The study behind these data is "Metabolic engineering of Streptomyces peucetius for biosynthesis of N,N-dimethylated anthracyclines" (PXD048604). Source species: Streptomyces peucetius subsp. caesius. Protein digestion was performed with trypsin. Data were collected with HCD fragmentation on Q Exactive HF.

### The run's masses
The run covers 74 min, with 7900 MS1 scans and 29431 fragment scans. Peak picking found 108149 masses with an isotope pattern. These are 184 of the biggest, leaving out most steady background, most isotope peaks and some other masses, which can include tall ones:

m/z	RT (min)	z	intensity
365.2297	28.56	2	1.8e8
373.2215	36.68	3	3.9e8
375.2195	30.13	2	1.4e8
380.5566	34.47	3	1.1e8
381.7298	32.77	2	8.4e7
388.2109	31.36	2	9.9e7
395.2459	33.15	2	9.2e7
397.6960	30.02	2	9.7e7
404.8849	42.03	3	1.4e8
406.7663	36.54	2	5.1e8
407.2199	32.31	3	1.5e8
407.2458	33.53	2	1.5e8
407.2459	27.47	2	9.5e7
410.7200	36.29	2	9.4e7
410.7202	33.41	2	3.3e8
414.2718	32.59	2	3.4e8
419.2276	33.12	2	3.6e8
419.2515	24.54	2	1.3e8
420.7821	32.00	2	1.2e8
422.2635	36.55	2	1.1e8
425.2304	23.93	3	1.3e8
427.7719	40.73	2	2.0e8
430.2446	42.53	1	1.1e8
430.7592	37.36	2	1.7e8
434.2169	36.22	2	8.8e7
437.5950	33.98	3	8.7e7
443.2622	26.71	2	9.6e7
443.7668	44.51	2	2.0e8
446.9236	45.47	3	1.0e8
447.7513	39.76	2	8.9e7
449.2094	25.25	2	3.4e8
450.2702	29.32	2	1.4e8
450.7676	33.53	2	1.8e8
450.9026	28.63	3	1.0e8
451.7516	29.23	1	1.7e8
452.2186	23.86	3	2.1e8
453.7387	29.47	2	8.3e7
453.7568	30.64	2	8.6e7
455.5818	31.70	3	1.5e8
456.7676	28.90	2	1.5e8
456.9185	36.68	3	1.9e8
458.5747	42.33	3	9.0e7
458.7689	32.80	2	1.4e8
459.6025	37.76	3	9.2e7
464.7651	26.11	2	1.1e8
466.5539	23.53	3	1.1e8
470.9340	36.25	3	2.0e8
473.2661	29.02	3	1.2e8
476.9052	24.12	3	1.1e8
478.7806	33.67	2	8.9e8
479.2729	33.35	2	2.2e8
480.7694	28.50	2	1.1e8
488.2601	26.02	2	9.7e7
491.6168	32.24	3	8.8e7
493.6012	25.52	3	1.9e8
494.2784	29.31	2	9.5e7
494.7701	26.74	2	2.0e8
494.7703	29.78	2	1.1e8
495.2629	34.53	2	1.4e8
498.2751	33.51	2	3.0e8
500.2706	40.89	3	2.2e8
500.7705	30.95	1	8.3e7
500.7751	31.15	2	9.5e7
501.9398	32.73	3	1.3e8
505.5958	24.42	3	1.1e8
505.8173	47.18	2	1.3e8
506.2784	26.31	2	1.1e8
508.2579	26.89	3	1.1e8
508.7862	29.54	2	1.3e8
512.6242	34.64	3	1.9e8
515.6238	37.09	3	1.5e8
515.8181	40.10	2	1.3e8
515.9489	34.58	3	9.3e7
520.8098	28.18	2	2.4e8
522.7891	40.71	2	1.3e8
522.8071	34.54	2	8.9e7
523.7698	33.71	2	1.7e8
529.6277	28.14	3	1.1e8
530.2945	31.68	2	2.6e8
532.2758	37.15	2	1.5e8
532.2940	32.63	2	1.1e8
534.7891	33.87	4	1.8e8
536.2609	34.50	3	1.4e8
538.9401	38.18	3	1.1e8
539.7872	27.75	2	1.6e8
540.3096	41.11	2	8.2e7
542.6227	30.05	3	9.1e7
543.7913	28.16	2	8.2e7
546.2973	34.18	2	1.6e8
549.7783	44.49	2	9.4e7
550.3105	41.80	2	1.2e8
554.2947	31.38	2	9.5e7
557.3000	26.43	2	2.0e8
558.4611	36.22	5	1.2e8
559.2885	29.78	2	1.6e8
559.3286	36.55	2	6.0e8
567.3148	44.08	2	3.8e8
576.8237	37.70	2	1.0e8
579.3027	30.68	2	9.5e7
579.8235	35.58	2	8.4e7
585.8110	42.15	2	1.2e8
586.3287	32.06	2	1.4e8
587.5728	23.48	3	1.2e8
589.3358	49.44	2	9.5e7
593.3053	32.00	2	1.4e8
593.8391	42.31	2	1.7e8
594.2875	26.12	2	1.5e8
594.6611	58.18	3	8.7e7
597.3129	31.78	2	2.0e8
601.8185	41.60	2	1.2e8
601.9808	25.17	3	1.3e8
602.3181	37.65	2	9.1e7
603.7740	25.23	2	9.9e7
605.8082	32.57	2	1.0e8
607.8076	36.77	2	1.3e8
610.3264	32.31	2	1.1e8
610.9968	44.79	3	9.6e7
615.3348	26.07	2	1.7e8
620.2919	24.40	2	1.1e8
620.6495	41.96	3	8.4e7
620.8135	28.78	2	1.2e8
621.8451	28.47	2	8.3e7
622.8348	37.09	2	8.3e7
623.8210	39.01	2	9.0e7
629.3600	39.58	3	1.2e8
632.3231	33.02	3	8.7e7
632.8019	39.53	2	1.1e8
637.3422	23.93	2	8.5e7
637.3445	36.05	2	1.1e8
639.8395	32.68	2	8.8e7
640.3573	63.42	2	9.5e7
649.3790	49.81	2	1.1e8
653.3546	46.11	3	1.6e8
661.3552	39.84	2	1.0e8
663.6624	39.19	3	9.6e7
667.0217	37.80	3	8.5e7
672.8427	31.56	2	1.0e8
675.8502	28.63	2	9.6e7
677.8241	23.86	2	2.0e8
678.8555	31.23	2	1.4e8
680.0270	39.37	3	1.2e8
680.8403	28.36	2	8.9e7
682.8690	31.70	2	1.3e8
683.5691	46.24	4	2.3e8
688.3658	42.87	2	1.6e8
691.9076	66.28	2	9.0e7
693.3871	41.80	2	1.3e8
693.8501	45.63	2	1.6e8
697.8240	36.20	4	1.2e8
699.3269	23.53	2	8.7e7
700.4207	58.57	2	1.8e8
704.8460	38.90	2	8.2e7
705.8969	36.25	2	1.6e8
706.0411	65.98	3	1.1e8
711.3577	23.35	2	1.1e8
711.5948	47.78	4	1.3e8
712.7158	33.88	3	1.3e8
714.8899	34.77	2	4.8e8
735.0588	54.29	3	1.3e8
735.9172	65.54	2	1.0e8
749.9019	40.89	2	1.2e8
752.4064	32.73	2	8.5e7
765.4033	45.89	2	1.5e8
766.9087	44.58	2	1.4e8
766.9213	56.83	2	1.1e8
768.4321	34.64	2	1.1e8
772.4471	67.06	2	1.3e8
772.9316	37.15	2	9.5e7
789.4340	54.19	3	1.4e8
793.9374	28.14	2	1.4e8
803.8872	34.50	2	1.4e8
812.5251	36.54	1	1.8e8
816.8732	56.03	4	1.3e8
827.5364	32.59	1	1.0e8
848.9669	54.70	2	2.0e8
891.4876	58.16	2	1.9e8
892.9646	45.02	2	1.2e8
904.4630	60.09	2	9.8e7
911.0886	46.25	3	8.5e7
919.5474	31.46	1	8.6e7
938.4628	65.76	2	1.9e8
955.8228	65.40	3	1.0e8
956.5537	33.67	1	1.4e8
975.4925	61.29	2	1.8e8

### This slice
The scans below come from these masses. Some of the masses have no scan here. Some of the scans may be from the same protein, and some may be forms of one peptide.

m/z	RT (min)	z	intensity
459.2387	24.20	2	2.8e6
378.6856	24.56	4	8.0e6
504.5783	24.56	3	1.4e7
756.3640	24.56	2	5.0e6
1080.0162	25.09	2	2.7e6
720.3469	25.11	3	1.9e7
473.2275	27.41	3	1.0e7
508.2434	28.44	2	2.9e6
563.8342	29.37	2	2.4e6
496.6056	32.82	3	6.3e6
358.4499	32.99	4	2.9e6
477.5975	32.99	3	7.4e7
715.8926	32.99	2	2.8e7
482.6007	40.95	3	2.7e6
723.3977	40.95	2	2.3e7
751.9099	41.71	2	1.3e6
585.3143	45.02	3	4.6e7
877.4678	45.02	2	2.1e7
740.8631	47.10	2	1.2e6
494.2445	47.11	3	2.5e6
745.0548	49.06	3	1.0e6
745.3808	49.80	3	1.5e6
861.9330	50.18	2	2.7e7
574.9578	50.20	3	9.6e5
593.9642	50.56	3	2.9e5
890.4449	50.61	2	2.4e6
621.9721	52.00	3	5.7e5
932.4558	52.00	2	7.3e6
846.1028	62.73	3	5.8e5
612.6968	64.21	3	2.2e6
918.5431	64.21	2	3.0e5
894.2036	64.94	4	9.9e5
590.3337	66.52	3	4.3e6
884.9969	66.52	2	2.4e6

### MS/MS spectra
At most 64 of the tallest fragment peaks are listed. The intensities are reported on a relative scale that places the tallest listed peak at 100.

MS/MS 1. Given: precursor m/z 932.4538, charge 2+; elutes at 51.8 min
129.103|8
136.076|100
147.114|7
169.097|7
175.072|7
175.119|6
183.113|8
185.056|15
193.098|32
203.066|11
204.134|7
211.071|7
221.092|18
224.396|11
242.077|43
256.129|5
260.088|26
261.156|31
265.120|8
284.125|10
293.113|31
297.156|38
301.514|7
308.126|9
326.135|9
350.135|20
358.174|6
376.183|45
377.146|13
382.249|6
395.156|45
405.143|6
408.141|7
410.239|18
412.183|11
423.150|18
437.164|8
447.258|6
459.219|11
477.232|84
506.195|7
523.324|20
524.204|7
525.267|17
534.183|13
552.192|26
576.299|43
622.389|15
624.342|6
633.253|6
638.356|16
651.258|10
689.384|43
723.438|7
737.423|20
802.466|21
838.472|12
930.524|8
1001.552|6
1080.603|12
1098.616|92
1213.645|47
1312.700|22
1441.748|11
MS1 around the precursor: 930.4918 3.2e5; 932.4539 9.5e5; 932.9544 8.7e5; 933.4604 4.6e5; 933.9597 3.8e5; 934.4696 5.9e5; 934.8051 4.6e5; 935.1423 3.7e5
Potential peptides: {"DSGYEVDPAQILVTN(deam)GGK": "very high"}
Protein: Aminotransferase (OGH68_21660, A0ABY6IA23)
What each peak is: 136.076 -> imm(Y); 1098.616 -> y11; 477.232 -> y5; 1213.645 -> y12; 395.156 -> a4; 376.183 -> y4; 242.077 -> b3-H2O; 689.384 -> y7; 576.299 -> y6; 297.156 -> int(PAQ); 193.098 -> int(GY-CO); 261.156 -> y3; 293.113 -> int(YE); 260.088 -> b3; 552.192 -> b5; 1312.700 -> y13; 802.466 -> y8; 523.324 -> int(PAQIL); 350.135 -> int(GYE); 410.239 -> int(PAQI); 221.092 -> int(GY); 423.150 -> b4; 622.389 -> int(PAQILV); 185.056 -> b2-H2O; 534.183 -> b5-H2O; 1080.603 -> y11-H2O; 412.183 -> int(DPAQ); 1441.748 -> y14; 459.219 -> y5-H2O; 203.066 -> b2; 284.125 -> int(DPA); 651.258 -> b6; 308.126 -> int(SGY); 437.164 -> int(SGYE); 930.524 -> y9; 265.120 -> int(YE-CO); 129.103 -> y1-H2O; 204.134 -> y2; 169.097 -> int(PA); 175.072 -> a2; 147.114 -> y1; 633.253 -> b6-H2O; 1001.552 -> y10; 358.174 -> y4-H2O; 405.143 -> b4-H2O

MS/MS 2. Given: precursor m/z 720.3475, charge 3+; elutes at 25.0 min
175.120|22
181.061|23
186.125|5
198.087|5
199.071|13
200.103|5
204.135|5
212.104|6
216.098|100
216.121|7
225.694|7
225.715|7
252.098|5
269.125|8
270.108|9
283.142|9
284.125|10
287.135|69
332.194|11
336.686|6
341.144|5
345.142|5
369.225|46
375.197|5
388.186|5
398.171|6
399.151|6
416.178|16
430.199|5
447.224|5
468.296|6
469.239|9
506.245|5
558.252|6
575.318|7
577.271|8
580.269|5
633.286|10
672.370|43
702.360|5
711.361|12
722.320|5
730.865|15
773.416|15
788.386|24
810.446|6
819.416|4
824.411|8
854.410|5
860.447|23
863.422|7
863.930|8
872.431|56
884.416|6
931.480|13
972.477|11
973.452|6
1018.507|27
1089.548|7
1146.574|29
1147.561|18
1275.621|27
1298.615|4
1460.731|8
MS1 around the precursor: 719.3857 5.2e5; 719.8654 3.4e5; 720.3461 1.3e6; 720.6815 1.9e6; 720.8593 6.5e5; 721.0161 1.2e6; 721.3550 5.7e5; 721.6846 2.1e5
Potential peptides: {"SQAEPADGKEGASASTPSLAER": "very high"}
What each peak is: 216.098 -> b2; 287.135 -> b3; 872.431 -> y18++; 672.370 -> y6; 1146.574 -> y12; 1275.621 -> y13; 1018.507 -> y10; 788.386 -> y16++; 860.447 -> y8; 175.120 -> y1; 416.178 -> b4; 773.416 -> y7; 730.865 -> y15++; 931.480 -> y9; 199.071 -> b2-NH3; 972.477 -> y20++; 284.125 -> int(PAD); 270.108 -> b3-NH3; 469.239 -> int(PADGK); 863.930 -> y18-NH3++; 269.125 -> b3-H2O; 1460.731 -> y15; 1089.548 -> y11; 575.318 -> y5; 863.422 -> y18-H2O++; 884.416 -> b9; 336.686 -> y6++; 398.171 -> b4-H2O; 399.151 -> b4-NH3; 702.360 -> y14++; 198.087 -> b2-H2O; 388.186 -> a4; 341.144 -> int(PADG); 345.142 -> int(EGAS); 375.197 -> y3; 200.103 -> int(QA); 186.125 -> int(GK)

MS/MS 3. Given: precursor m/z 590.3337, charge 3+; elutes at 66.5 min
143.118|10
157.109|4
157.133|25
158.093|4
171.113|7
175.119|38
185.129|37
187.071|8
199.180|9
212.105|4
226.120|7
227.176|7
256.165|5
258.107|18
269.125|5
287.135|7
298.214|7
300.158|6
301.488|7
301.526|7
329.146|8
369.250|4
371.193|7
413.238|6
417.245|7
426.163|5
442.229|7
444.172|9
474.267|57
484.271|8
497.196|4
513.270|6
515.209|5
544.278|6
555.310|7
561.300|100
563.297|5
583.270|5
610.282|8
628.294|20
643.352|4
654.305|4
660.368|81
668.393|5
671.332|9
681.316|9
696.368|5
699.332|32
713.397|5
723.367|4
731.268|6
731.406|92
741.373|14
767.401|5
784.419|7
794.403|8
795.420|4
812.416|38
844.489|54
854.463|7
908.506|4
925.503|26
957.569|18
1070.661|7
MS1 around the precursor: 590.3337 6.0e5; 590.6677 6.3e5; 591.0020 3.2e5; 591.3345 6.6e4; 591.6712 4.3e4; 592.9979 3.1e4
Potential peptides: {"LAAGEADALLLAVSGLER": "very high"}
What each peak is: 561.300 -> y5; 731.406 -> y7; 660.368 -> y6; 474.267 -> y4; 844.489 -> y8; 175.119 -> y1; 812.416 -> b9; 185.129 -> b2; 699.332 -> b8; 925.503 -> b10; 157.133 -> a2; 628.294 -> b7; 957.569 -> y9; 258.107 -> int(AGE); 143.118 -> int(AV-CO); 199.180 -> int(LL-CO); 671.332 -> a8; 681.316 -> b8-H2O; 329.146 -> int(AAGE); 610.282 -> b7-H2O; 187.071 -> int(GE); 794.403 -> b9-H2O; 442.229 -> b5; 417.245 -> y3; 1070.661 -> y10; 171.113 -> int(AV); 227.176 -> int(LL); 298.214 -> int(ALL); 784.419 -> y16-NH3++; 371.193 -> int(ADAL); 287.135 -> y2-NH3; 513.270 -> b6; 544.278 -> y5-NH3; 413.238 -> int(DALL); 300.158 -> int(DAL); 713.397 -> y7-H2O; 256.165 -> b3; 158.093 -> y1-NH3; 157.109 -> y1-H2O

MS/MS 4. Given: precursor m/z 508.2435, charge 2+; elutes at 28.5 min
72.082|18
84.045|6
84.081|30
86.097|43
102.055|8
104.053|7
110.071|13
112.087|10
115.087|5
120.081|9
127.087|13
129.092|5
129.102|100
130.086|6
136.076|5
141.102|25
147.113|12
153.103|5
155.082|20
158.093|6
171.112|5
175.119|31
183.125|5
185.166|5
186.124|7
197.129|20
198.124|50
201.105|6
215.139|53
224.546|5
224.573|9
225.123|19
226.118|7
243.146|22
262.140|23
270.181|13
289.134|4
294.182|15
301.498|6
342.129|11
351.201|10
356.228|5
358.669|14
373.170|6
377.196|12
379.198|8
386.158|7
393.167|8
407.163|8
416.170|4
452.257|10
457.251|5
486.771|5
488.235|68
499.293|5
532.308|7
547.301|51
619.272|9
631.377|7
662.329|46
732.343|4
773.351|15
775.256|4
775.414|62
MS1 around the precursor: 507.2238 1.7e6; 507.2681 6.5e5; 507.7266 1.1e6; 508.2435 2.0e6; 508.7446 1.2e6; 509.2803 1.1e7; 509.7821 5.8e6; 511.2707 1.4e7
Potential peptides: {"ELGPMPEDK": "very high"}
What each peak is: 129.102 -> y1-H2O; 488.235 -> y4; 215.139 -> a2; 86.097 -> imm(L/I); 84.081 -> imm(K-NH3); 262.140 -> y2; 225.123 -> b2-H2O; 773.351 -> y7; 358.669 -> y6++; 147.113 -> y1; 342.129 -> int(PED); 619.272 -> y5; 102.055 -> a1; 379.198 -> b4-H2O; 104.053 -> imm(M); 84.045 -> imm(E-H2O); 373.170 -> y3-H2O; 130.086 -> y1-NH3

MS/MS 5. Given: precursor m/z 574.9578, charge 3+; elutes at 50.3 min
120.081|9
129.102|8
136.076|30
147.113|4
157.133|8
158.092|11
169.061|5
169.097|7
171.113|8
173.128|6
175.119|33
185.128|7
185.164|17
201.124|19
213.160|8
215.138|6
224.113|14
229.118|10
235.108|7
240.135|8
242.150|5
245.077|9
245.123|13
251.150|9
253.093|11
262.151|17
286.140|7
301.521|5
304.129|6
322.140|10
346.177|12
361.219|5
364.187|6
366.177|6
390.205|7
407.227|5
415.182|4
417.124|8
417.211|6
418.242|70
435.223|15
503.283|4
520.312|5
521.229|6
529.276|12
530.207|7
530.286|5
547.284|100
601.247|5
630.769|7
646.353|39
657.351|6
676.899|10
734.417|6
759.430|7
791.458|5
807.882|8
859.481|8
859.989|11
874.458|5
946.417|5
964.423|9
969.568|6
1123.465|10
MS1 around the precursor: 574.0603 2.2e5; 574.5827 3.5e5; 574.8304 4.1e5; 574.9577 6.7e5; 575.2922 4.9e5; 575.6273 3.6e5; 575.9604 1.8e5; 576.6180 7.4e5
Potential peptides: {"LSYALGDEDLVEGVSR": "very high"}
Protein: Aminotransferase (OGH68_21660, A0ABY6IA23)
What each peak is: 547.284 -> y5; 418.242 -> y4; 646.353 -> y6; 175.119 -> y1; 136.076 -> imm(Y); 201.124 -> b2; 185.164 -> int(LV-CO); 262.151 -> y2; 435.223 -> b4; 245.123 -> y2-NH3; 346.177 -> b3-H2O; 529.276 -> y5-H2O; 158.092 -> y1-NH3; 229.118 -> int(DL); 322.140 -> int(SYA); 245.077 -> int(DE); 964.423 -> b9; 213.160 -> int(LV); 157.133 -> int(AL-CO); 417.124 -> int(GDED); 171.113 -> int(LG); 185.128 -> int(AL); 235.108 -> int(YA); 286.140 -> int(LGD); 759.430 -> y7; 364.187 -> b3; 173.128 -> a2; 304.129 -> int(SYA-H2O); 417.211 -> b4-H2O; 361.219 -> y3; 242.150 -> int(ALG); 407.227 -> a4; 874.458 -> y8; 946.417 -> b9-H2O; 415.182 -> int(LGDE)

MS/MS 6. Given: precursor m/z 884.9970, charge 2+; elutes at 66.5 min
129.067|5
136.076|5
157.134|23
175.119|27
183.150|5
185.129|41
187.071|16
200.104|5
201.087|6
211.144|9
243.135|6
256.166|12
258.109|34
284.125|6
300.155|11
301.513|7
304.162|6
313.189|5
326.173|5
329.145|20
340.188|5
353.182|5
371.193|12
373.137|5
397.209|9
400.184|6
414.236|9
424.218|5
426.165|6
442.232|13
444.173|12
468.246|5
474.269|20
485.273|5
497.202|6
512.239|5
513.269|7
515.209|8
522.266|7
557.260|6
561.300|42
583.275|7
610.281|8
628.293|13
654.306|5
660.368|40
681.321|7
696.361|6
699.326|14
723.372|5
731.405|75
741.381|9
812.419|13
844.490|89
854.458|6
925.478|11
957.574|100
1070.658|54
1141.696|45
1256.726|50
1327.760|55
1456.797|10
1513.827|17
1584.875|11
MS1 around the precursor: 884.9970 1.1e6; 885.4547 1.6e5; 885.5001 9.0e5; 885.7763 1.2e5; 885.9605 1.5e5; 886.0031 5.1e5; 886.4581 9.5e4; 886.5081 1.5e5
The same neutral mass as scan 3, in a different charge state and at about the same time. Shared peaks include that scan's y1, y4, y5, y6, y7, y8, y9 and y10.
Potential peptides: {"LAAGEADALLLAVSGLER": "very high"}
What each peak is: 957.574 -> y9; 844.490 -> y8; 731.405 -> y7; 1327.760 -> y13; 1070.658 -> y10; 1256.726 -> y12; 1141.696 -> y11; 561.300 -> y5; 185.129 -> b2; 660.368 -> y6; 258.109 -> int(AGE); 175.119 -> y1; 157.134 -> a2; 329.145 -> int(AAGE); 474.269 -> y4; 1513.827 -> y15; 187.071 -> int(GE); 699.326 -> b8; 628.293 -> b7; 812.419 -> b9; 442.232 -> b5; 371.193 -> int(ADAL); 256.166 -> b3; 1584.875 -> y16; 300.155 -> int(DAL); 1456.797 -> y14; 414.236 -> a5; 610.281 -> b7-H2O; 513.269 -> b6; 681.321 -> b8-H2O; 201.087 -> int(EA); 243.135 -> int(LE); 304.162 -> y2; 129.067 -> int(AG); 313.189 -> b4; 200.104 -> int(AAG); 424.218 -> b5-H2O; 373.137 -> int(GEAD); 485.273 -> a6

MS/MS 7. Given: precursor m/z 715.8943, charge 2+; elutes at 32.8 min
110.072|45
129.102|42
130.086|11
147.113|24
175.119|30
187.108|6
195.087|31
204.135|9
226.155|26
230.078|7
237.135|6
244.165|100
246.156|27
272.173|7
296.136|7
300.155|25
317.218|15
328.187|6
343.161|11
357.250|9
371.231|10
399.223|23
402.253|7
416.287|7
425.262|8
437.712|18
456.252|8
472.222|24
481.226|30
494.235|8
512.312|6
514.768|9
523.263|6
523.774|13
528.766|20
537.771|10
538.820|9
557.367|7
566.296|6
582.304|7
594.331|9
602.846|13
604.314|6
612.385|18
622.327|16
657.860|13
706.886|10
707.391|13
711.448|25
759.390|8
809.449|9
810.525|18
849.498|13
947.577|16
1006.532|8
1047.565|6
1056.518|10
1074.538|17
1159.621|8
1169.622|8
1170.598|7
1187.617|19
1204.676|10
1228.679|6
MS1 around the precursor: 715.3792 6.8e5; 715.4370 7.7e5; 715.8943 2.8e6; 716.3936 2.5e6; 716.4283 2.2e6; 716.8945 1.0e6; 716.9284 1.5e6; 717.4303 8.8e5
Potential peptides: {"HGTLNVHDSLLPK": "very high"}
Protein: Methionyl-tRNA formyltransferase (OGH68_30800, A0ABY6IEU9)
What each peak is: 244.165 -> y2; 110.072 -> imm(H); 129.102 -> y1-H2O; 195.087 -> b2; 481.226 -> b9++; 226.155 -> y2-H2O; 147.113 -> y1; 472.222 -> b9-H2O++; 528.766 -> b10-H2O++; 1187.617 -> b11; 437.712 -> b8++; 1074.538 -> b10; 622.327 -> b6; 707.391 -> prec-H2O++ isotope; 130.086 -> y1-NH3; 537.771 -> b10++; 1056.518 -> b10-H2O; 706.886 -> prec-H2O++; 594.331 -> a6; 357.250 -> y3; 809.449 -> y7; 1159.621 -> a11; 759.390 -> b7; 557.367 -> y5; 1170.598 -> b11-NH3; 296.136 -> b3; 237.135 -> int(VH); 604.314 -> b6-H2O; 523.263 -> b5; 328.187 -> y6-NH3++
Further peaks fit a co-eluting peptide: KVGAEHVVGVALPR, 2+, precursor 716.43. Ions: 175.119 -> y1; 272.173 -> y2; 612.385 -> y6; 711.448 -> y7; 810.525 -> y8; 947.577 -> y9; 1204.676 -> y12

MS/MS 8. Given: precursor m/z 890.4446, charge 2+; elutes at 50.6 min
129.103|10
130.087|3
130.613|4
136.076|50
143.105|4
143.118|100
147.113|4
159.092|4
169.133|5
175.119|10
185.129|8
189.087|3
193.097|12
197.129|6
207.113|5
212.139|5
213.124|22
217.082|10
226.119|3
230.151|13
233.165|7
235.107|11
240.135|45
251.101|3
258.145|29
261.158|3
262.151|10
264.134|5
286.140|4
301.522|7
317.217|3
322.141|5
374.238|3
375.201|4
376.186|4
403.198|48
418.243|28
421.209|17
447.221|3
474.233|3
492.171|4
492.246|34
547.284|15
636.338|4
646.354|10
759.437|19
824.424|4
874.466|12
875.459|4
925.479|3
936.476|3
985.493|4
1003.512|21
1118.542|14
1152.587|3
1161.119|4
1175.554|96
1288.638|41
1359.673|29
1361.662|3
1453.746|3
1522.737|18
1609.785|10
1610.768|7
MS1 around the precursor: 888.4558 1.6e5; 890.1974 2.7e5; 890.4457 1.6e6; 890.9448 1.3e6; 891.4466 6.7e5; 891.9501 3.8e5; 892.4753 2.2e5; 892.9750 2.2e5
Compared with scan 5, the neutral mass is about 57.02 Da heavier. Recurring here: that scan's y1, y2, y4, y5, y6, y7 and y8. Shifted by that mass: that scan's b2 to 258.145, b3 to 421.209, b4 to 492.246.
Potential peptides: {"(cam)-LSYALGDEDLVEGVSR": "high"}
Protein: Aminotransferase (OGH68_21660, A0ABY6IA23)
What each peak is: 143.118 -> a1; 1175.554 -> y11; 136.076 -> imm(Y); 403.198 -> b3-H2O; 240.135 -> b2-H2O; 1288.638 -> y12; 492.246 -> b4; 1359.673 -> y13; 258.145 -> b2; 418.243 -> y4; 1003.512 -> y9; 759.437 -> y7; 1522.737 -> y14; 421.209 -> b3; 547.284 -> y5; 1118.542 -> y10; 230.151 -> a2; 874.466 -> y8; 235.107 -> int(YA); 175.119 -> y1; 262.151 -> y2; 646.354 -> y6; 1609.785 -> y15; 185.129 -> int(AL); 322.141 -> int(SYA); 207.113 -> int(YA-CO); 286.140 -> int(LGD); 985.493 -> y9-H2O; 474.233 -> b4-H2O; 251.101 -> int(SY)

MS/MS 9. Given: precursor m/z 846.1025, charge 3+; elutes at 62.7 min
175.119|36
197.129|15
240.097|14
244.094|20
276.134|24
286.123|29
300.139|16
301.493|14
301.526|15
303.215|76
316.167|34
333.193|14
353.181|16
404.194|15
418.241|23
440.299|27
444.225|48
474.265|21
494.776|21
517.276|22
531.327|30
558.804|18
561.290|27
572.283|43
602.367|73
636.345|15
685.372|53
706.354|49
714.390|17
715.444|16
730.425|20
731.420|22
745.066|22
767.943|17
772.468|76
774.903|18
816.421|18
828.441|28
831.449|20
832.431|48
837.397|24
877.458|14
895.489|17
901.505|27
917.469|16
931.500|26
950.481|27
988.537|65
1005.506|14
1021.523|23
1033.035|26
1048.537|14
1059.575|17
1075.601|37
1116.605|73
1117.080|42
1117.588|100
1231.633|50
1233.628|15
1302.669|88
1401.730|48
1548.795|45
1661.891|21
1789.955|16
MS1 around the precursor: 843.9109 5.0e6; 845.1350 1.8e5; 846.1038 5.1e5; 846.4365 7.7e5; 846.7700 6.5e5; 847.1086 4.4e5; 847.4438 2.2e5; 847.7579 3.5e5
Potential peptides: {"ATMPAFQQLFVADGASEGIALDRK": "very high"}
What each peak is: 1117.588 -> y21++ isotope; 1302.669 -> y13; 303.215 -> y2; 772.468 -> y7; 602.367 -> y5; 1116.605 -> y11; 988.537 -> y9; 685.372 -> int(PAFQQL); 1231.633 -> y12; 1401.730 -> y14; 444.225 -> int(PAFQ); 1548.795 -> y15; 572.283 -> int(PAFQQ); 1117.080 -> y21++; 316.167 -> int(PAF); 531.327 -> y4; 286.123 -> b3-H2O; 901.505 -> y8; 1033.035 -> y19++; 276.134 -> a3; 418.241 -> y3; 517.276 -> int(FQQL); 1661.891 -> y16; 494.776 -> y9++; 831.449 -> y16++; 244.094 -> int(ADG); 558.804 -> y11++; 774.903 -> y15++; 1059.575 -> y10; 895.489 -> y17++; 300.139 -> int(MPA); 1789.955 -> y17; 715.444 -> y6; 404.194 -> int(FQQ)

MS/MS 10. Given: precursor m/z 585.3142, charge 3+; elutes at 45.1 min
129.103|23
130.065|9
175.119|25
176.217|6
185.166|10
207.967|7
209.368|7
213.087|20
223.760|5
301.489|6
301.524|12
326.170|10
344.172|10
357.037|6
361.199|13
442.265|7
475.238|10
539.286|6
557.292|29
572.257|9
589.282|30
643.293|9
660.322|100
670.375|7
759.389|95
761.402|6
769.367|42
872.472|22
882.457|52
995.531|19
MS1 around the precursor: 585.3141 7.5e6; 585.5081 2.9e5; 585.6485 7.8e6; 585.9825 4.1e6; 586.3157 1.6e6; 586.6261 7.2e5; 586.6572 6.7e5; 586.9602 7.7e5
Potential peptides: {"LKEADPDIIVANNWR": "very high"}
Protein: Methionyl-tRNA formyltransferase (OGH68_30800, A0ABY6IEU9)
What each peak is: 660.322 -> y5; 759.389 -> y6; 882.457 -> b8; 769.367 -> b7; 589.282 -> y4; 557.292 -> b5; 175.119 -> y1; 872.472 -> y7; 213.087 -> int(DP); 995.531 -> b9; 361.199 -> y2; 344.172 -> y2-NH3; 475.238 -> y3; 326.170 -> int(PDI); 643.293 -> y5-NH3; 572.257 -> y4-NH3; 442.265 -> b4; 539.286 -> b5-H2O

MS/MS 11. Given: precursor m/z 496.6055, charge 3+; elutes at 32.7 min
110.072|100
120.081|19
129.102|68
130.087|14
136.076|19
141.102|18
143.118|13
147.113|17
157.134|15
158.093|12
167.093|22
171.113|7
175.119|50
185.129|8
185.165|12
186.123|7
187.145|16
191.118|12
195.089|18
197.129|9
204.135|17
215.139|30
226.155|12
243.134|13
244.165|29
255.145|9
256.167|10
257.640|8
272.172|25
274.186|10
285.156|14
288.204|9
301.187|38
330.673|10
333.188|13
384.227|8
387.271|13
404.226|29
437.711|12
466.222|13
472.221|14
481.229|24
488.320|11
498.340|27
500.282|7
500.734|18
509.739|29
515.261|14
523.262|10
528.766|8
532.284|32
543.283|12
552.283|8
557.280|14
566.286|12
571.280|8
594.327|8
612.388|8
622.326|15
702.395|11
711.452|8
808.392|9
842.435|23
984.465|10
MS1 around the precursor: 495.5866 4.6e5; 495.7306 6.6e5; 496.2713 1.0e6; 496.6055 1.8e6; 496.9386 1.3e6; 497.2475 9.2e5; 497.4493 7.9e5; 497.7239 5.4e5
Compared with scan 7, this peptide measures about 57.02 Da heavier. Shared peaks include scan 7's b2, b5, b6, y1 and y2. Shifted by that mass, divided by the ion's charge: that scan's b8++ to 466.222, b9++ to 509.739, b10++ to 566.286.
Potential peptides: {"HGTLNVH(cam)DSLLPK": "low", "HGTLNVHD(cam)SLLPK": "very low"}
Protein: Methionyl-tRNA formyltransferase (OGH68_30800, A0ABY6IEU9), if the peptide is right
What each peak is for the first candidate: 110.072 -> imm(H); 129.102 -> y1-H2O; 244.165 -> y2; 509.739 -> b9++; 167.093 -> a2; 195.089 -> b2; 500.734 -> b9-H2O++; 147.113 -> y1; 622.326 -> b6; 130.087 -> y1-NH3; 557.280 -> b10-H2O++; 466.222 -> b8++; 566.286 -> b10++; 226.155 -> y2-H2O; 523.262 -> b5

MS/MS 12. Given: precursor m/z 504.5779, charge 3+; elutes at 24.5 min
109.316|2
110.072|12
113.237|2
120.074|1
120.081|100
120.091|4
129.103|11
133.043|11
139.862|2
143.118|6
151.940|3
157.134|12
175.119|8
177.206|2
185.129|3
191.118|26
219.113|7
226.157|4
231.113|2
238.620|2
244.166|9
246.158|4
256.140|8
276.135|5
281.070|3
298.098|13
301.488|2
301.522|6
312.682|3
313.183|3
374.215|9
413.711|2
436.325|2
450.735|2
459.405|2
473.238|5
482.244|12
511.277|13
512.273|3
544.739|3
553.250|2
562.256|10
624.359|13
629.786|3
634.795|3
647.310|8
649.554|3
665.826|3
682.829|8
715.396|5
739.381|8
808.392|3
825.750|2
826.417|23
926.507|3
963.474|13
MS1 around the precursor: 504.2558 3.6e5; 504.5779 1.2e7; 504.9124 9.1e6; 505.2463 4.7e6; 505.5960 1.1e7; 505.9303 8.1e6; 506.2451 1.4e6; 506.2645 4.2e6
Potential peptides: {"FAGIC(cam)HSDIHQAR": "very high"}
What each peak is: 120.081 -> imm(F); 191.118 -> a2; 826.417 -> y7; 298.098 -> int(C(cam)H); 624.359 -> y5; 963.474 -> y8; 511.277 -> y4; 110.072 -> imm(H); 482.244 -> y8++; 133.043 -> imm(C(cam)); 562.256 -> y9++; 374.215 -> y3; 682.829 -> y12++; 739.381 -> y6; 647.310 -> y11++; 256.140 -> y4++; 175.119 -> y1; 219.113 -> b2; 473.238 -> y8-H2O++; 276.135 -> b3; 246.158 -> y2; 312.682 -> y5++; 553.250 -> y9-H2O++; 413.711 -> y7++

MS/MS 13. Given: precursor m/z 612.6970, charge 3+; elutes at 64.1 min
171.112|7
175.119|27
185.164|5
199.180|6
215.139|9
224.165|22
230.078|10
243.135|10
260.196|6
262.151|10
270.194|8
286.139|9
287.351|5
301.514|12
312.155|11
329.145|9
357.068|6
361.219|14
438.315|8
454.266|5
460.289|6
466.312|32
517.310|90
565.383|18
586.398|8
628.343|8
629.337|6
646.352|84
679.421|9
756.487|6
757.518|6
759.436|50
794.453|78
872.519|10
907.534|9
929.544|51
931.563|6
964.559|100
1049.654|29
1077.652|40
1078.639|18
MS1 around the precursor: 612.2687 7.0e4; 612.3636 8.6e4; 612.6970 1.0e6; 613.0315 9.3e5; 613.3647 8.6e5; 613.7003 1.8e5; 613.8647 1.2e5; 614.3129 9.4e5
Potential peptides: {"RLPVVNDLGLLEGVVSR": "very high"}
What each peak is: 964.559 -> b9; 517.310 -> y5; 646.352 -> y6; 794.453 -> b7; 929.544 -> y9; 759.436 -> y7; 1077.652 -> b10; 466.312 -> b4; 1049.654 -> a10; 175.119 -> y1; 565.383 -> b5; 361.219 -> y3; 872.519 -> y8; 243.135 -> int(LE); 230.078 -> int(ND); 262.151 -> y2; 679.421 -> b6; 907.534 -> b8; 329.145 -> int(VND); 286.139 -> int(DLG); 215.139 -> int(LE-CO); 628.343 -> y6-H2O; 270.194 -> b2; 171.112 -> int(LG); 460.289 -> y4; 454.266 -> b8++

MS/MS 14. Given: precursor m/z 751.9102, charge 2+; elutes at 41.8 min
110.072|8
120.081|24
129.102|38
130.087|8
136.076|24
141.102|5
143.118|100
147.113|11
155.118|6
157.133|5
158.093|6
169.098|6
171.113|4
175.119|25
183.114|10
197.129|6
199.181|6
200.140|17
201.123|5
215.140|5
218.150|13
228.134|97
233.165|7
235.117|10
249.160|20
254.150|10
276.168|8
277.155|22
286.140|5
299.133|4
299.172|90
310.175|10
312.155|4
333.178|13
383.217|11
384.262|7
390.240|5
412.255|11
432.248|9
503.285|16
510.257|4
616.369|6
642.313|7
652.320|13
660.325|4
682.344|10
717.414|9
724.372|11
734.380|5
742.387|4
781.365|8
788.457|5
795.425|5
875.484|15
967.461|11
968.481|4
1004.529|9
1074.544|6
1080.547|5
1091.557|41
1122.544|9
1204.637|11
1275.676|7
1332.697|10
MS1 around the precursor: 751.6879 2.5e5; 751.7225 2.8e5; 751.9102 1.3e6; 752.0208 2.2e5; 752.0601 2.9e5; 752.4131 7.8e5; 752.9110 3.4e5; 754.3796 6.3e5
Potential peptides: {"(cam)-IGAISESATLAVDAK": "high"}
Protein: Aminotransferase (OGH68_21660, A0ABY6IA23)
What each peak is: 143.118 -> a1; 228.134 -> b2; 299.172 -> b3; 1091.557 -> y11; 129.102 -> y1-H2O; 200.140 -> a2; 503.285 -> y5; 875.484 -> y9; 218.150 -> y2; 333.178 -> y3; 1204.637 -> y12; 147.113 -> y1; 412.255 -> b4; 1332.697 -> y14; 432.248 -> y4; 1004.529 -> y10; 717.414 -> y7; 130.087 -> y1-NH3; 1275.676 -> y13; 384.262 -> a4; 1074.544 -> y11-NH3; 616.369 -> y6; 197.129 -> int(TL-H2O); 286.140 -> int(AVD); 201.123 -> y2-NH3; 215.140 -> int(TL); 788.457 -> y8; 171.113 -> b1

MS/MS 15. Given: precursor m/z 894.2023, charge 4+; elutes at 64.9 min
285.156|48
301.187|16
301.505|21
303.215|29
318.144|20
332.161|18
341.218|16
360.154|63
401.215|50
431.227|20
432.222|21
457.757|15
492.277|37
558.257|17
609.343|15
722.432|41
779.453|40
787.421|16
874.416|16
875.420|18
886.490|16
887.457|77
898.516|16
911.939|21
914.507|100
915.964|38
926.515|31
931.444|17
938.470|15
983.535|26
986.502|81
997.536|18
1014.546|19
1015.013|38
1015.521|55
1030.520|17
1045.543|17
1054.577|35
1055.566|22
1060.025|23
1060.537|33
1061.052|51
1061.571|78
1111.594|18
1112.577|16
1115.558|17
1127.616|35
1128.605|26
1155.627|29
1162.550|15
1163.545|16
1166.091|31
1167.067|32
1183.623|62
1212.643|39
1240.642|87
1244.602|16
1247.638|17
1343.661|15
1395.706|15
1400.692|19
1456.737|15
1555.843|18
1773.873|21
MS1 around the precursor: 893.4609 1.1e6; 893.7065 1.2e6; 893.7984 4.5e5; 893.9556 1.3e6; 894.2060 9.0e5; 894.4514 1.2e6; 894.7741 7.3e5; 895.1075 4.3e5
Potential peptides: {"AAGRPVIGFGAGEPDFPTPDYIVEAAVEAC(cam)RNPK isolated at M+2": "high"}
Protein: Aminotransferase (OGH68_21660, A0ABY6IA23)
What each peak is: 1183.623 -> b13; 1015.521 -> y18++; 722.432 -> b8; 1054.577 -> b12; 926.515 -> b10; 1155.627 -> a13; 875.420 -> y7 isotope; 1115.558 -> y10; 1244.602 -> y11; 874.416 -> y7; 1343.661 -> y12; 1456.737 -> y13; 1395.706 -> b15

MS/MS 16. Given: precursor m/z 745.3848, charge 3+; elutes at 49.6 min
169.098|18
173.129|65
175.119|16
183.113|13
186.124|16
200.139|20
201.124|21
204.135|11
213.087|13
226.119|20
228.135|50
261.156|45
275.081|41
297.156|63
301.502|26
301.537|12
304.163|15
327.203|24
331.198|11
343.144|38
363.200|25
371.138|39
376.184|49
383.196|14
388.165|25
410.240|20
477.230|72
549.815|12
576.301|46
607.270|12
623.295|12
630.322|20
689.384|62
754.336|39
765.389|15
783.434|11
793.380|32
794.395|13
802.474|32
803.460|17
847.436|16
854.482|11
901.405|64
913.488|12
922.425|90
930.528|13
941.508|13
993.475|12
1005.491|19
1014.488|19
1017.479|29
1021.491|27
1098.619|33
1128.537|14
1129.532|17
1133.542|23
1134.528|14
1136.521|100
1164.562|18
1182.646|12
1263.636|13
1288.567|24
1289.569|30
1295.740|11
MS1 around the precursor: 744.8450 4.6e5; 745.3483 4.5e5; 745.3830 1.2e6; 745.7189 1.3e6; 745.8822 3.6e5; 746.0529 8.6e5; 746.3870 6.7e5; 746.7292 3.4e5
Against scan 1, this peptide measures about 370.24 Da heavier. The peaks in common include scan 1's y3, y4, y5, y6, y7, y8, y9 and y11. Shifted by that mass: scan 1's b3 to 630.322 (b6 here), b4 to 793.380 (b7 here), b5 to 922.425 (b8 here), b6 to 1021.491 (b9 here).
Potential peptides: {"TLRDSGYEVDPAQILVTN(deam)GGK": "very high"}
Protein: Aminotransferase (OGH68_21660, A0ABY6IA23)
What each peak is: 1136.521 -> b10; 922.425 -> b8; 477.230 -> y5; 297.156 -> int(PAQ); 689.384 -> y7; 376.184 -> y4; 576.301 -> y6; 261.156 -> y3; 1098.619 -> y11; 793.380 -> b7; 802.474 -> y8; 1021.491 -> b9; 410.240 -> int(PAQI); 630.322 -> b6; 186.124 -> b3++; 765.389 -> a7; 383.196 -> int(VDPA); 930.528 -> y9; 794.395 -> y15-NH3++; 549.815 -> y11++; 204.135 -> y2

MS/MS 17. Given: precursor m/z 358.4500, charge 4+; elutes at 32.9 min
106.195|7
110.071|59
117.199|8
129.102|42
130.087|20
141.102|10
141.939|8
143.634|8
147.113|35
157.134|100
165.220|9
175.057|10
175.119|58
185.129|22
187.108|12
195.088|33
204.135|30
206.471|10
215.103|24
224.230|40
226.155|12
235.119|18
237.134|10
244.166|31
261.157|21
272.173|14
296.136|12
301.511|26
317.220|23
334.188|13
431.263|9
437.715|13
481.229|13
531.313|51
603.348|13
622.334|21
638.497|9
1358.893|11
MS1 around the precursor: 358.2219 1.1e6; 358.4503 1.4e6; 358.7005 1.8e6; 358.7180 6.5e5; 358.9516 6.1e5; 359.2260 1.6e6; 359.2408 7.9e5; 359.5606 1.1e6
Same neutral mass as scan 7, at another charge and at about the same time. The peaks in common include that scan's b2, b3, b6, b8++, b9++, y1 and y2.
Potential peptides: {"HGTLNVHDSLLPK": "very high"}
Protein: Methionyl-tRNA formyltransferase (OGH68_30800, A0ABY6IEU9)
What each peak is: 110.071 -> imm(H); 129.102 -> y1-H2O; 147.113 -> y1; 195.088 -> b2; 244.166 -> y2; 622.334 -> b6; 130.087 -> y1-NH3; 481.229 -> b9++; 437.715 -> b8++; 226.155 -> y2-H2O; 296.136 -> b3

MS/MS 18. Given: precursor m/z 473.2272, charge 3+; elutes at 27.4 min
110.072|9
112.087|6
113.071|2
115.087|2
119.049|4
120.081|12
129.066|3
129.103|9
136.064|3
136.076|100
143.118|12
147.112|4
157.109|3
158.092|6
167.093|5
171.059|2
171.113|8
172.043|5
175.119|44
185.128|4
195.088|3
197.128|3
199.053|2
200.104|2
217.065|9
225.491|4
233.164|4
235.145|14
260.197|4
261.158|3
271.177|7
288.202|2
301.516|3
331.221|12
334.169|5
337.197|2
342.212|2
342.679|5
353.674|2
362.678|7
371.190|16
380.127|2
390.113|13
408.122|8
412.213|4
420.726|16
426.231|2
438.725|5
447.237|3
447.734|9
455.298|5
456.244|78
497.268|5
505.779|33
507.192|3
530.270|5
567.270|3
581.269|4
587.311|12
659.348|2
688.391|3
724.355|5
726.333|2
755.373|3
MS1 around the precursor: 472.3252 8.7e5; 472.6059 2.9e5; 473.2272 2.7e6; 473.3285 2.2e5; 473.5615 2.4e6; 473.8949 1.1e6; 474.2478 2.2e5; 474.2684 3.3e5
Potential peptides: unidentified

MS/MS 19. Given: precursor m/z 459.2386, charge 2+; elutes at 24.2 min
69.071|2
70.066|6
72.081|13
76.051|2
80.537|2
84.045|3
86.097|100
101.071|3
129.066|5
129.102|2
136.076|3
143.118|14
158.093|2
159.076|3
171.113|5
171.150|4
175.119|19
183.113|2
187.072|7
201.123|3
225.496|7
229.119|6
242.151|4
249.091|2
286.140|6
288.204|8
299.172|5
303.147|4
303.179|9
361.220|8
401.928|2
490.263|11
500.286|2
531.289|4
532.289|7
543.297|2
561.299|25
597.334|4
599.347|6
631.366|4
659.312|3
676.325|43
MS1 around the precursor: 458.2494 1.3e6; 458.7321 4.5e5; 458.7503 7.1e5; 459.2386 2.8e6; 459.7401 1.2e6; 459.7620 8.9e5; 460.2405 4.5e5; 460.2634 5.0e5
Potential peptides: {"AGIDAESVR": "very high"}
What each peak is: 86.097 -> imm(L/I); 676.325 -> y6; 561.299 -> y5; 175.119 -> y1; 143.118 -> int(GI-CO); 72.081 -> imm(V); 490.263 -> y4; 361.220 -> y3; 187.072 -> int(DA); 286.140 -> int(GID); 229.119 -> int(ID); 129.066 -> b2; 171.113 -> int(GI); 242.151 -> b3; 84.045 -> imm(E-H2O); 201.123 -> int(ID-CO); 101.071 -> a2; 159.076 -> int(DA-CO); 158.093 -> y1-NH3

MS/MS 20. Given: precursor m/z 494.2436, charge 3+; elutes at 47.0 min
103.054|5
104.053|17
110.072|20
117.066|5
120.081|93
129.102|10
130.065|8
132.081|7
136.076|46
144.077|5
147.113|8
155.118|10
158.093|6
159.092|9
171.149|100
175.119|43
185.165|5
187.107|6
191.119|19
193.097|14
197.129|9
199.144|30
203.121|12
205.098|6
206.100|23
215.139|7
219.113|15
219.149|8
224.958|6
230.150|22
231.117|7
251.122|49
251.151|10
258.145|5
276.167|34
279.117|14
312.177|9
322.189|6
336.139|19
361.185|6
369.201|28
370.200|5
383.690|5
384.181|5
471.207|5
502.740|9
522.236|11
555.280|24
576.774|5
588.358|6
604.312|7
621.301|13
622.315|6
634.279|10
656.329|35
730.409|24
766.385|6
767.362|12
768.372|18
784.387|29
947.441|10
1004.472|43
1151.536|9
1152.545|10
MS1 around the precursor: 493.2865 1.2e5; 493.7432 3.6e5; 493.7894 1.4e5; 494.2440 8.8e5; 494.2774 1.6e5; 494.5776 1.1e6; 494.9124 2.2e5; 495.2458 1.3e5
Potential peptides: {"VVMFGYQTWGHR": "very high"}
Protein: Methionyl-tRNA formyltransferase (OGH68_30800, A0ABY6IEU9)
What each peak is: 171.149 -> a2; 120.081 -> imm(F); 251.122 -> int(MF-CO); 136.076 -> imm(Y); 1004.472 -> y8; 175.119 -> y1; 656.329 -> y5; 199.144 -> b2; 784.387 -> y6; 369.201 -> y3; 555.280 -> y4; 110.072 -> imm(H); 336.139 -> int(MFG); 104.053 -> imm(M); 279.117 -> int(MF); 203.121 -> int(VM-CO); 767.362 -> y6-NH3; 1152.545 -> y9 isotope; 502.740 -> y8++; 312.177 -> y2; 1151.536 -> y9; 159.092 -> imm(W); 231.117 -> int(VM); 205.098 -> int(FG); 158.093 -> y1-NH3; 383.690 -> y6-H2O++; 384.181 -> y6-NH3++

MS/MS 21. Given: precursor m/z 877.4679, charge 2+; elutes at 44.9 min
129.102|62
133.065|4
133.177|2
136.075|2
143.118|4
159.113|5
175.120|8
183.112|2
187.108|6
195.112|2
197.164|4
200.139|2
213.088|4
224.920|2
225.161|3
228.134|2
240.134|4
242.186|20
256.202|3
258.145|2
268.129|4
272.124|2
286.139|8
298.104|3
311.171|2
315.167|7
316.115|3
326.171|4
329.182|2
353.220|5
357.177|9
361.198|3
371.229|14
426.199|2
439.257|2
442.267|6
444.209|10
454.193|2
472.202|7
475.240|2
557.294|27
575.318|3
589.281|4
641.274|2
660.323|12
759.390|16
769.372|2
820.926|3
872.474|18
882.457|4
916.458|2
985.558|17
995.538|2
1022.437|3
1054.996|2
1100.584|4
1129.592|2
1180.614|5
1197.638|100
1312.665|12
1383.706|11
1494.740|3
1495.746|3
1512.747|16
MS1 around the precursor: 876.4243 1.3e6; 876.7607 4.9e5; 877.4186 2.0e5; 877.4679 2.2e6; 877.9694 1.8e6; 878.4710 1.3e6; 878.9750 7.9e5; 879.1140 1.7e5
The same neutral mass as scan 10, in a different charge state and at about the same time. The peaks in common include that scan's b9, y1, y2, y3, y4, y5, y6 and y7.
Potential peptides: {"LKEADPDIIVANNWR": "very high"}
Protein: Methionyl-tRNA formyltransferase (OGH68_30800, A0ABY6IEU9)
What each peak is: 1197.638 -> y10; 557.294 -> b5; 242.186 -> b2; 872.474 -> y7; 985.558 -> y8; 1512.747 -> y13; 759.390 -> y6; 371.229 -> b3; 660.323 -> y5; 1312.665 -> y11; 1383.706 -> y12; 444.209 -> int(KEAD); 175.120 -> y1; 442.267 -> b4; 353.220 -> b3-H2O; 1180.614 -> y10-NH3; 1100.584 -> y9; 589.281 -> y4; 326.171 -> int(PDI); 240.134 -> int(KE-H2O); 213.088 -> int(DP); 882.457 -> b8; 1495.746 -> y13-H2O isotope; 820.926 -> y14++; 225.161 -> b2-NH3; 316.115 -> int(EAD); 1494.740 -> y13-H2O; 361.198 -> y2; 298.104 -> int(EAD-H2O); 769.372 -> b7; 329.182 -> int(KEA); 995.538 -> b9; 475.240 -> y3; 258.145 -> int(KE); 311.171 -> int(KEA-H2O); 439.257 -> int(PDII)

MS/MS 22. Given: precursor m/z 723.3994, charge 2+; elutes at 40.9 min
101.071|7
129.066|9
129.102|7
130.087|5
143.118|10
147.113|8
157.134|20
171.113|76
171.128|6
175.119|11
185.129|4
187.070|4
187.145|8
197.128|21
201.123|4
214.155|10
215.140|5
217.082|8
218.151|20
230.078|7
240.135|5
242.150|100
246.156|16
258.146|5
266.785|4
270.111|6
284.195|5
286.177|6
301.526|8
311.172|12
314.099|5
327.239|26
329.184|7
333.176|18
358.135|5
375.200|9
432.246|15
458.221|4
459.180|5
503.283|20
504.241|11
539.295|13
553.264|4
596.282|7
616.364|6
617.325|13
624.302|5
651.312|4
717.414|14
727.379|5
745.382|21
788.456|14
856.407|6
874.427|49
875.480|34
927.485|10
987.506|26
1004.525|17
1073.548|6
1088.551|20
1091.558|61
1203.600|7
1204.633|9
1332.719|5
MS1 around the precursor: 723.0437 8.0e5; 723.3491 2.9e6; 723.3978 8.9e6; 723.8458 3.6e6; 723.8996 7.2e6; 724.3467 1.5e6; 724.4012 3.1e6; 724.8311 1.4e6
Against scan 14, the neutral mass is about 57.02 Da lighter. Recurring here: that scan's y6, y7, y8, y9, y10, y11, y12 and y14. Moved by the same mass: that scan's b2 to 171.113, b3 to 242.150.
Potential peptides: {"IGAISESATLAVDAK": "very high"}
Protein: Aminotransferase (OGH68_21660, A0ABY6IA23)
What each peak is: 242.150 -> b3; 171.113 -> b2; 1091.558 -> y11; 875.480 -> y9; 987.506 -> y10-NH3; 197.128 -> int(TL-H2O); 157.134 -> int(AI-CO); 503.283 -> y5; 218.151 -> y2; 333.176 -> y3; 1004.525 -> y10; 432.246 -> y4; 788.456 -> y8; 717.414 -> y7; 214.155 -> a3; 143.118 -> a2; 1204.633 -> y12; 147.113 -> y1; 217.082 -> int(SE); 187.145 -> int(TL-CO); 329.184 -> int(GAIS); 129.102 -> y1-H2O; 1073.548 -> y11-H2O; 616.364 -> y6; 286.177 -> int(ATL); 130.087 -> y1-NH3; 1332.719 -> y14; 215.140 -> int(TL); 284.195 -> int(LAV); 187.070 -> int(DA); 185.129 -> int(AI); 201.123 -> y2-NH3
Further peaks fit a co-eluting peptide: GANDTLEQLEEAR, 2+, precursor 723.35. Ions: 129.066 -> b2; 175.119 -> y1; 246.156 -> y2; 358.135 -> b4; 375.200 -> y3; 459.180 -> b5; 504.241 -> y4; 617.325 -> y5; 745.382 -> y6; 874.427 -> y7; 1088.551 -> y9

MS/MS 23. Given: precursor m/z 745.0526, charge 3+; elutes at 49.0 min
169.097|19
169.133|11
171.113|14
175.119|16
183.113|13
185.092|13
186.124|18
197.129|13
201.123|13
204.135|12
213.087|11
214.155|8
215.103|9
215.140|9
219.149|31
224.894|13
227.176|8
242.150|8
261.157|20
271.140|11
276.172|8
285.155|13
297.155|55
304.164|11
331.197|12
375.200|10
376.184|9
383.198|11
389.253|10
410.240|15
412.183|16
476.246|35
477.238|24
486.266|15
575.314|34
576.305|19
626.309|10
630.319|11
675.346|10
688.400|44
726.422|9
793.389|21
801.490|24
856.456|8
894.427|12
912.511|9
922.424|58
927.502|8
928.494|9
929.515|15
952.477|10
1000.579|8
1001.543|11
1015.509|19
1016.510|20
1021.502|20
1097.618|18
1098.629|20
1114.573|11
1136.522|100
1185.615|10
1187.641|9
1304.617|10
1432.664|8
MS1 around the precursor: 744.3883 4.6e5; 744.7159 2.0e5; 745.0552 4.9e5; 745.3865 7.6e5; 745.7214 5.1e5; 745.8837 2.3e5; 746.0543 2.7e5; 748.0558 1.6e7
Relative to scan 16, the neutral mass is about 1.00 Da lighter. Recurring here: scan 16's b3++, b6, b7, b8, b9, b10, y2 and y3. Shifted by that mass: scan 16's y6 to 575.314, y7 to 688.400, y8 to 801.490, y11 to 1097.618.
Potential peptides: {"TLRDSGYEVDPAQILVTNGGK": "very high"}
Protein: Aminotransferase (OGH68_21660, A0ABY6IA23)
What each peak is: 1136.522 -> b10; 922.424 -> b8; 297.155 -> int(PAQ); 688.400 -> y7; 476.246 -> y5; 575.314 -> y6; 801.490 -> y8; 793.389 -> b7; 261.157 -> y3; 1098.629 -> y11 isotope; 1021.502 -> b9; 169.097 -> int(PA); 1015.509 -> b19++; 186.124 -> b3++; 1097.618 -> y11; 412.183 -> int(DPAQ); 486.266 -> b4; 410.240 -> int(PAQI); 183.113 -> int(VT-H2O); 197.129 -> b2-H2O; 185.092 -> int(DP-CO); 201.123 -> int(VT); 894.427 -> a8; 204.135 -> y2; 213.087 -> int(DP); 630.319 -> b6; 1304.617 -> b12; 375.200 -> y4; 215.140 -> b2; 912.511 -> y9-NH3; 215.103 -> int(VD); 227.176 -> int(IL); 1432.664 -> b13; 242.150 -> int(QI); 1000.579 -> y10; 214.155 -> int(QI-CO)

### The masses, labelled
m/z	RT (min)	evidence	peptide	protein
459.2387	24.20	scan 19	AGIDAESVR	-
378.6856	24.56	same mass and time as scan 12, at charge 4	FAGIC(cam)HSDIHQAR	-
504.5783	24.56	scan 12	FAGIC(cam)HSDIHQAR	-
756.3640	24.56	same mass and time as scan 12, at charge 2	FAGIC(cam)HSDIHQAR	-
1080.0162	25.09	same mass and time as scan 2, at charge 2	SQAEPADGKEGASASTPSLAER	-
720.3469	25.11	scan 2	SQAEPADGKEGASASTPSLAER	-
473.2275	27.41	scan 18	unassigned	-
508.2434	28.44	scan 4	ELGPMPEDK	-
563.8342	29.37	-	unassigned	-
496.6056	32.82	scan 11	HGTLNVH(cam)DSLLPK (uncertain)	Methionyl-tRNA formyltransferase (A0ABY6IEU9), if the peptide is right
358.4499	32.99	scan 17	HGTLNVHDSLLPK	Methionyl-tRNA formyltransferase (A0ABY6IEU9)
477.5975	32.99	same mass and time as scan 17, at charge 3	HGTLNVHDSLLPK	Methionyl-tRNA formyltransferase (A0ABY6IEU9)
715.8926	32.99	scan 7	HGTLNVHDSLLPK	Methionyl-tRNA formyltransferase (A0ABY6IEU9)
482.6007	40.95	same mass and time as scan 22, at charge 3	IGAISESATLAVDAK	Aminotransferase (A0ABY6IA23)
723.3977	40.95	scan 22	IGAISESATLAVDAK	Aminotransferase (A0ABY6IA23)
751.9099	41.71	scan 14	(cam)-IGAISESATLAVDAK	Aminotransferase (A0ABY6IA23)
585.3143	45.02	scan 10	LKEADPDIIVANNWR	Methionyl-tRNA formyltransferase (A0ABY6IEU9)
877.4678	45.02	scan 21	LKEADPDIIVANNWR	Methionyl-tRNA formyltransferase (A0ABY6IEU9)
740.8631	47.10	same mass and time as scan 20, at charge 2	VVMFGYQTWGHR	Methionyl-tRNA formyltransferase (A0ABY6IEU9)
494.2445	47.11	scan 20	VVMFGYQTWGHR	Methionyl-tRNA formyltransferase (A0ABY6IEU9)
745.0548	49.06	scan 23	TLRDSGYEVDPAQILVTNGGK	Aminotransferase (A0ABY6IA23)
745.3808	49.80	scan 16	TLRDSGYEVDPAQILVTN(deam)GGK	Aminotransferase (A0ABY6IA23)
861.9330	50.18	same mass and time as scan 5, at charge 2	LSYALGDEDLVEGVSR	Aminotransferase (A0ABY6IA23)
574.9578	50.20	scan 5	LSYALGDEDLVEGVSR	Aminotransferase (A0ABY6IA23)
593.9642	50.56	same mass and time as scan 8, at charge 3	(cam)-LSYALGDEDLVEGVSR	Aminotransferase (A0ABY6IA23)
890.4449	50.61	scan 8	(cam)-LSYALGDEDLVEGVSR	Aminotransferase (A0ABY6IA23)
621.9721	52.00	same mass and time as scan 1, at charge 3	DSGYEVDPAQILVTN(deam)GGK	Aminotransferase (A0ABY6IA23)
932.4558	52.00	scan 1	DSGYEVDPAQILVTN(deam)GGK	Aminotransferase (A0ABY6IA23)
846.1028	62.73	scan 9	ATMPAFQQLFVADGASEGIALDRK	-
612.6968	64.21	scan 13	RLPVVNDLGLLEGVVSR	-
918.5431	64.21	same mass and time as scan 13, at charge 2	RLPVVNDLGLLEGVVSR	-
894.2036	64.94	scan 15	AAGRPVIGFGAGEPDFPTPDYIVEAAVEAC(cam)RNPK isolated at M+2	Aminotransferase (A0ABY6IA23)
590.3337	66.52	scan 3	LAAGEADALLLAVSGLER	-
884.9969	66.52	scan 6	LAAGEADALLLAVSGLER	-

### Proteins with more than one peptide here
- Scans 1, 5, 8, 14, 15, 16, 22 and 23: 5 peptides of Aminotransferase (OGH68_21660, A0ABY6IA23). These scans cover residues 16-30, 36-69, 90-110 and 383-398 of its 408 residues.
- Scans 7, 10, 17, 20 and 21: 3 peptides of Methionyl-tRNA formyltransferase (OGH68_30800, A0ABY6IEU9). These scans cover residues 3-14, 73-87 and 100-112 of its 315 residues. Scan 11 may belong here too.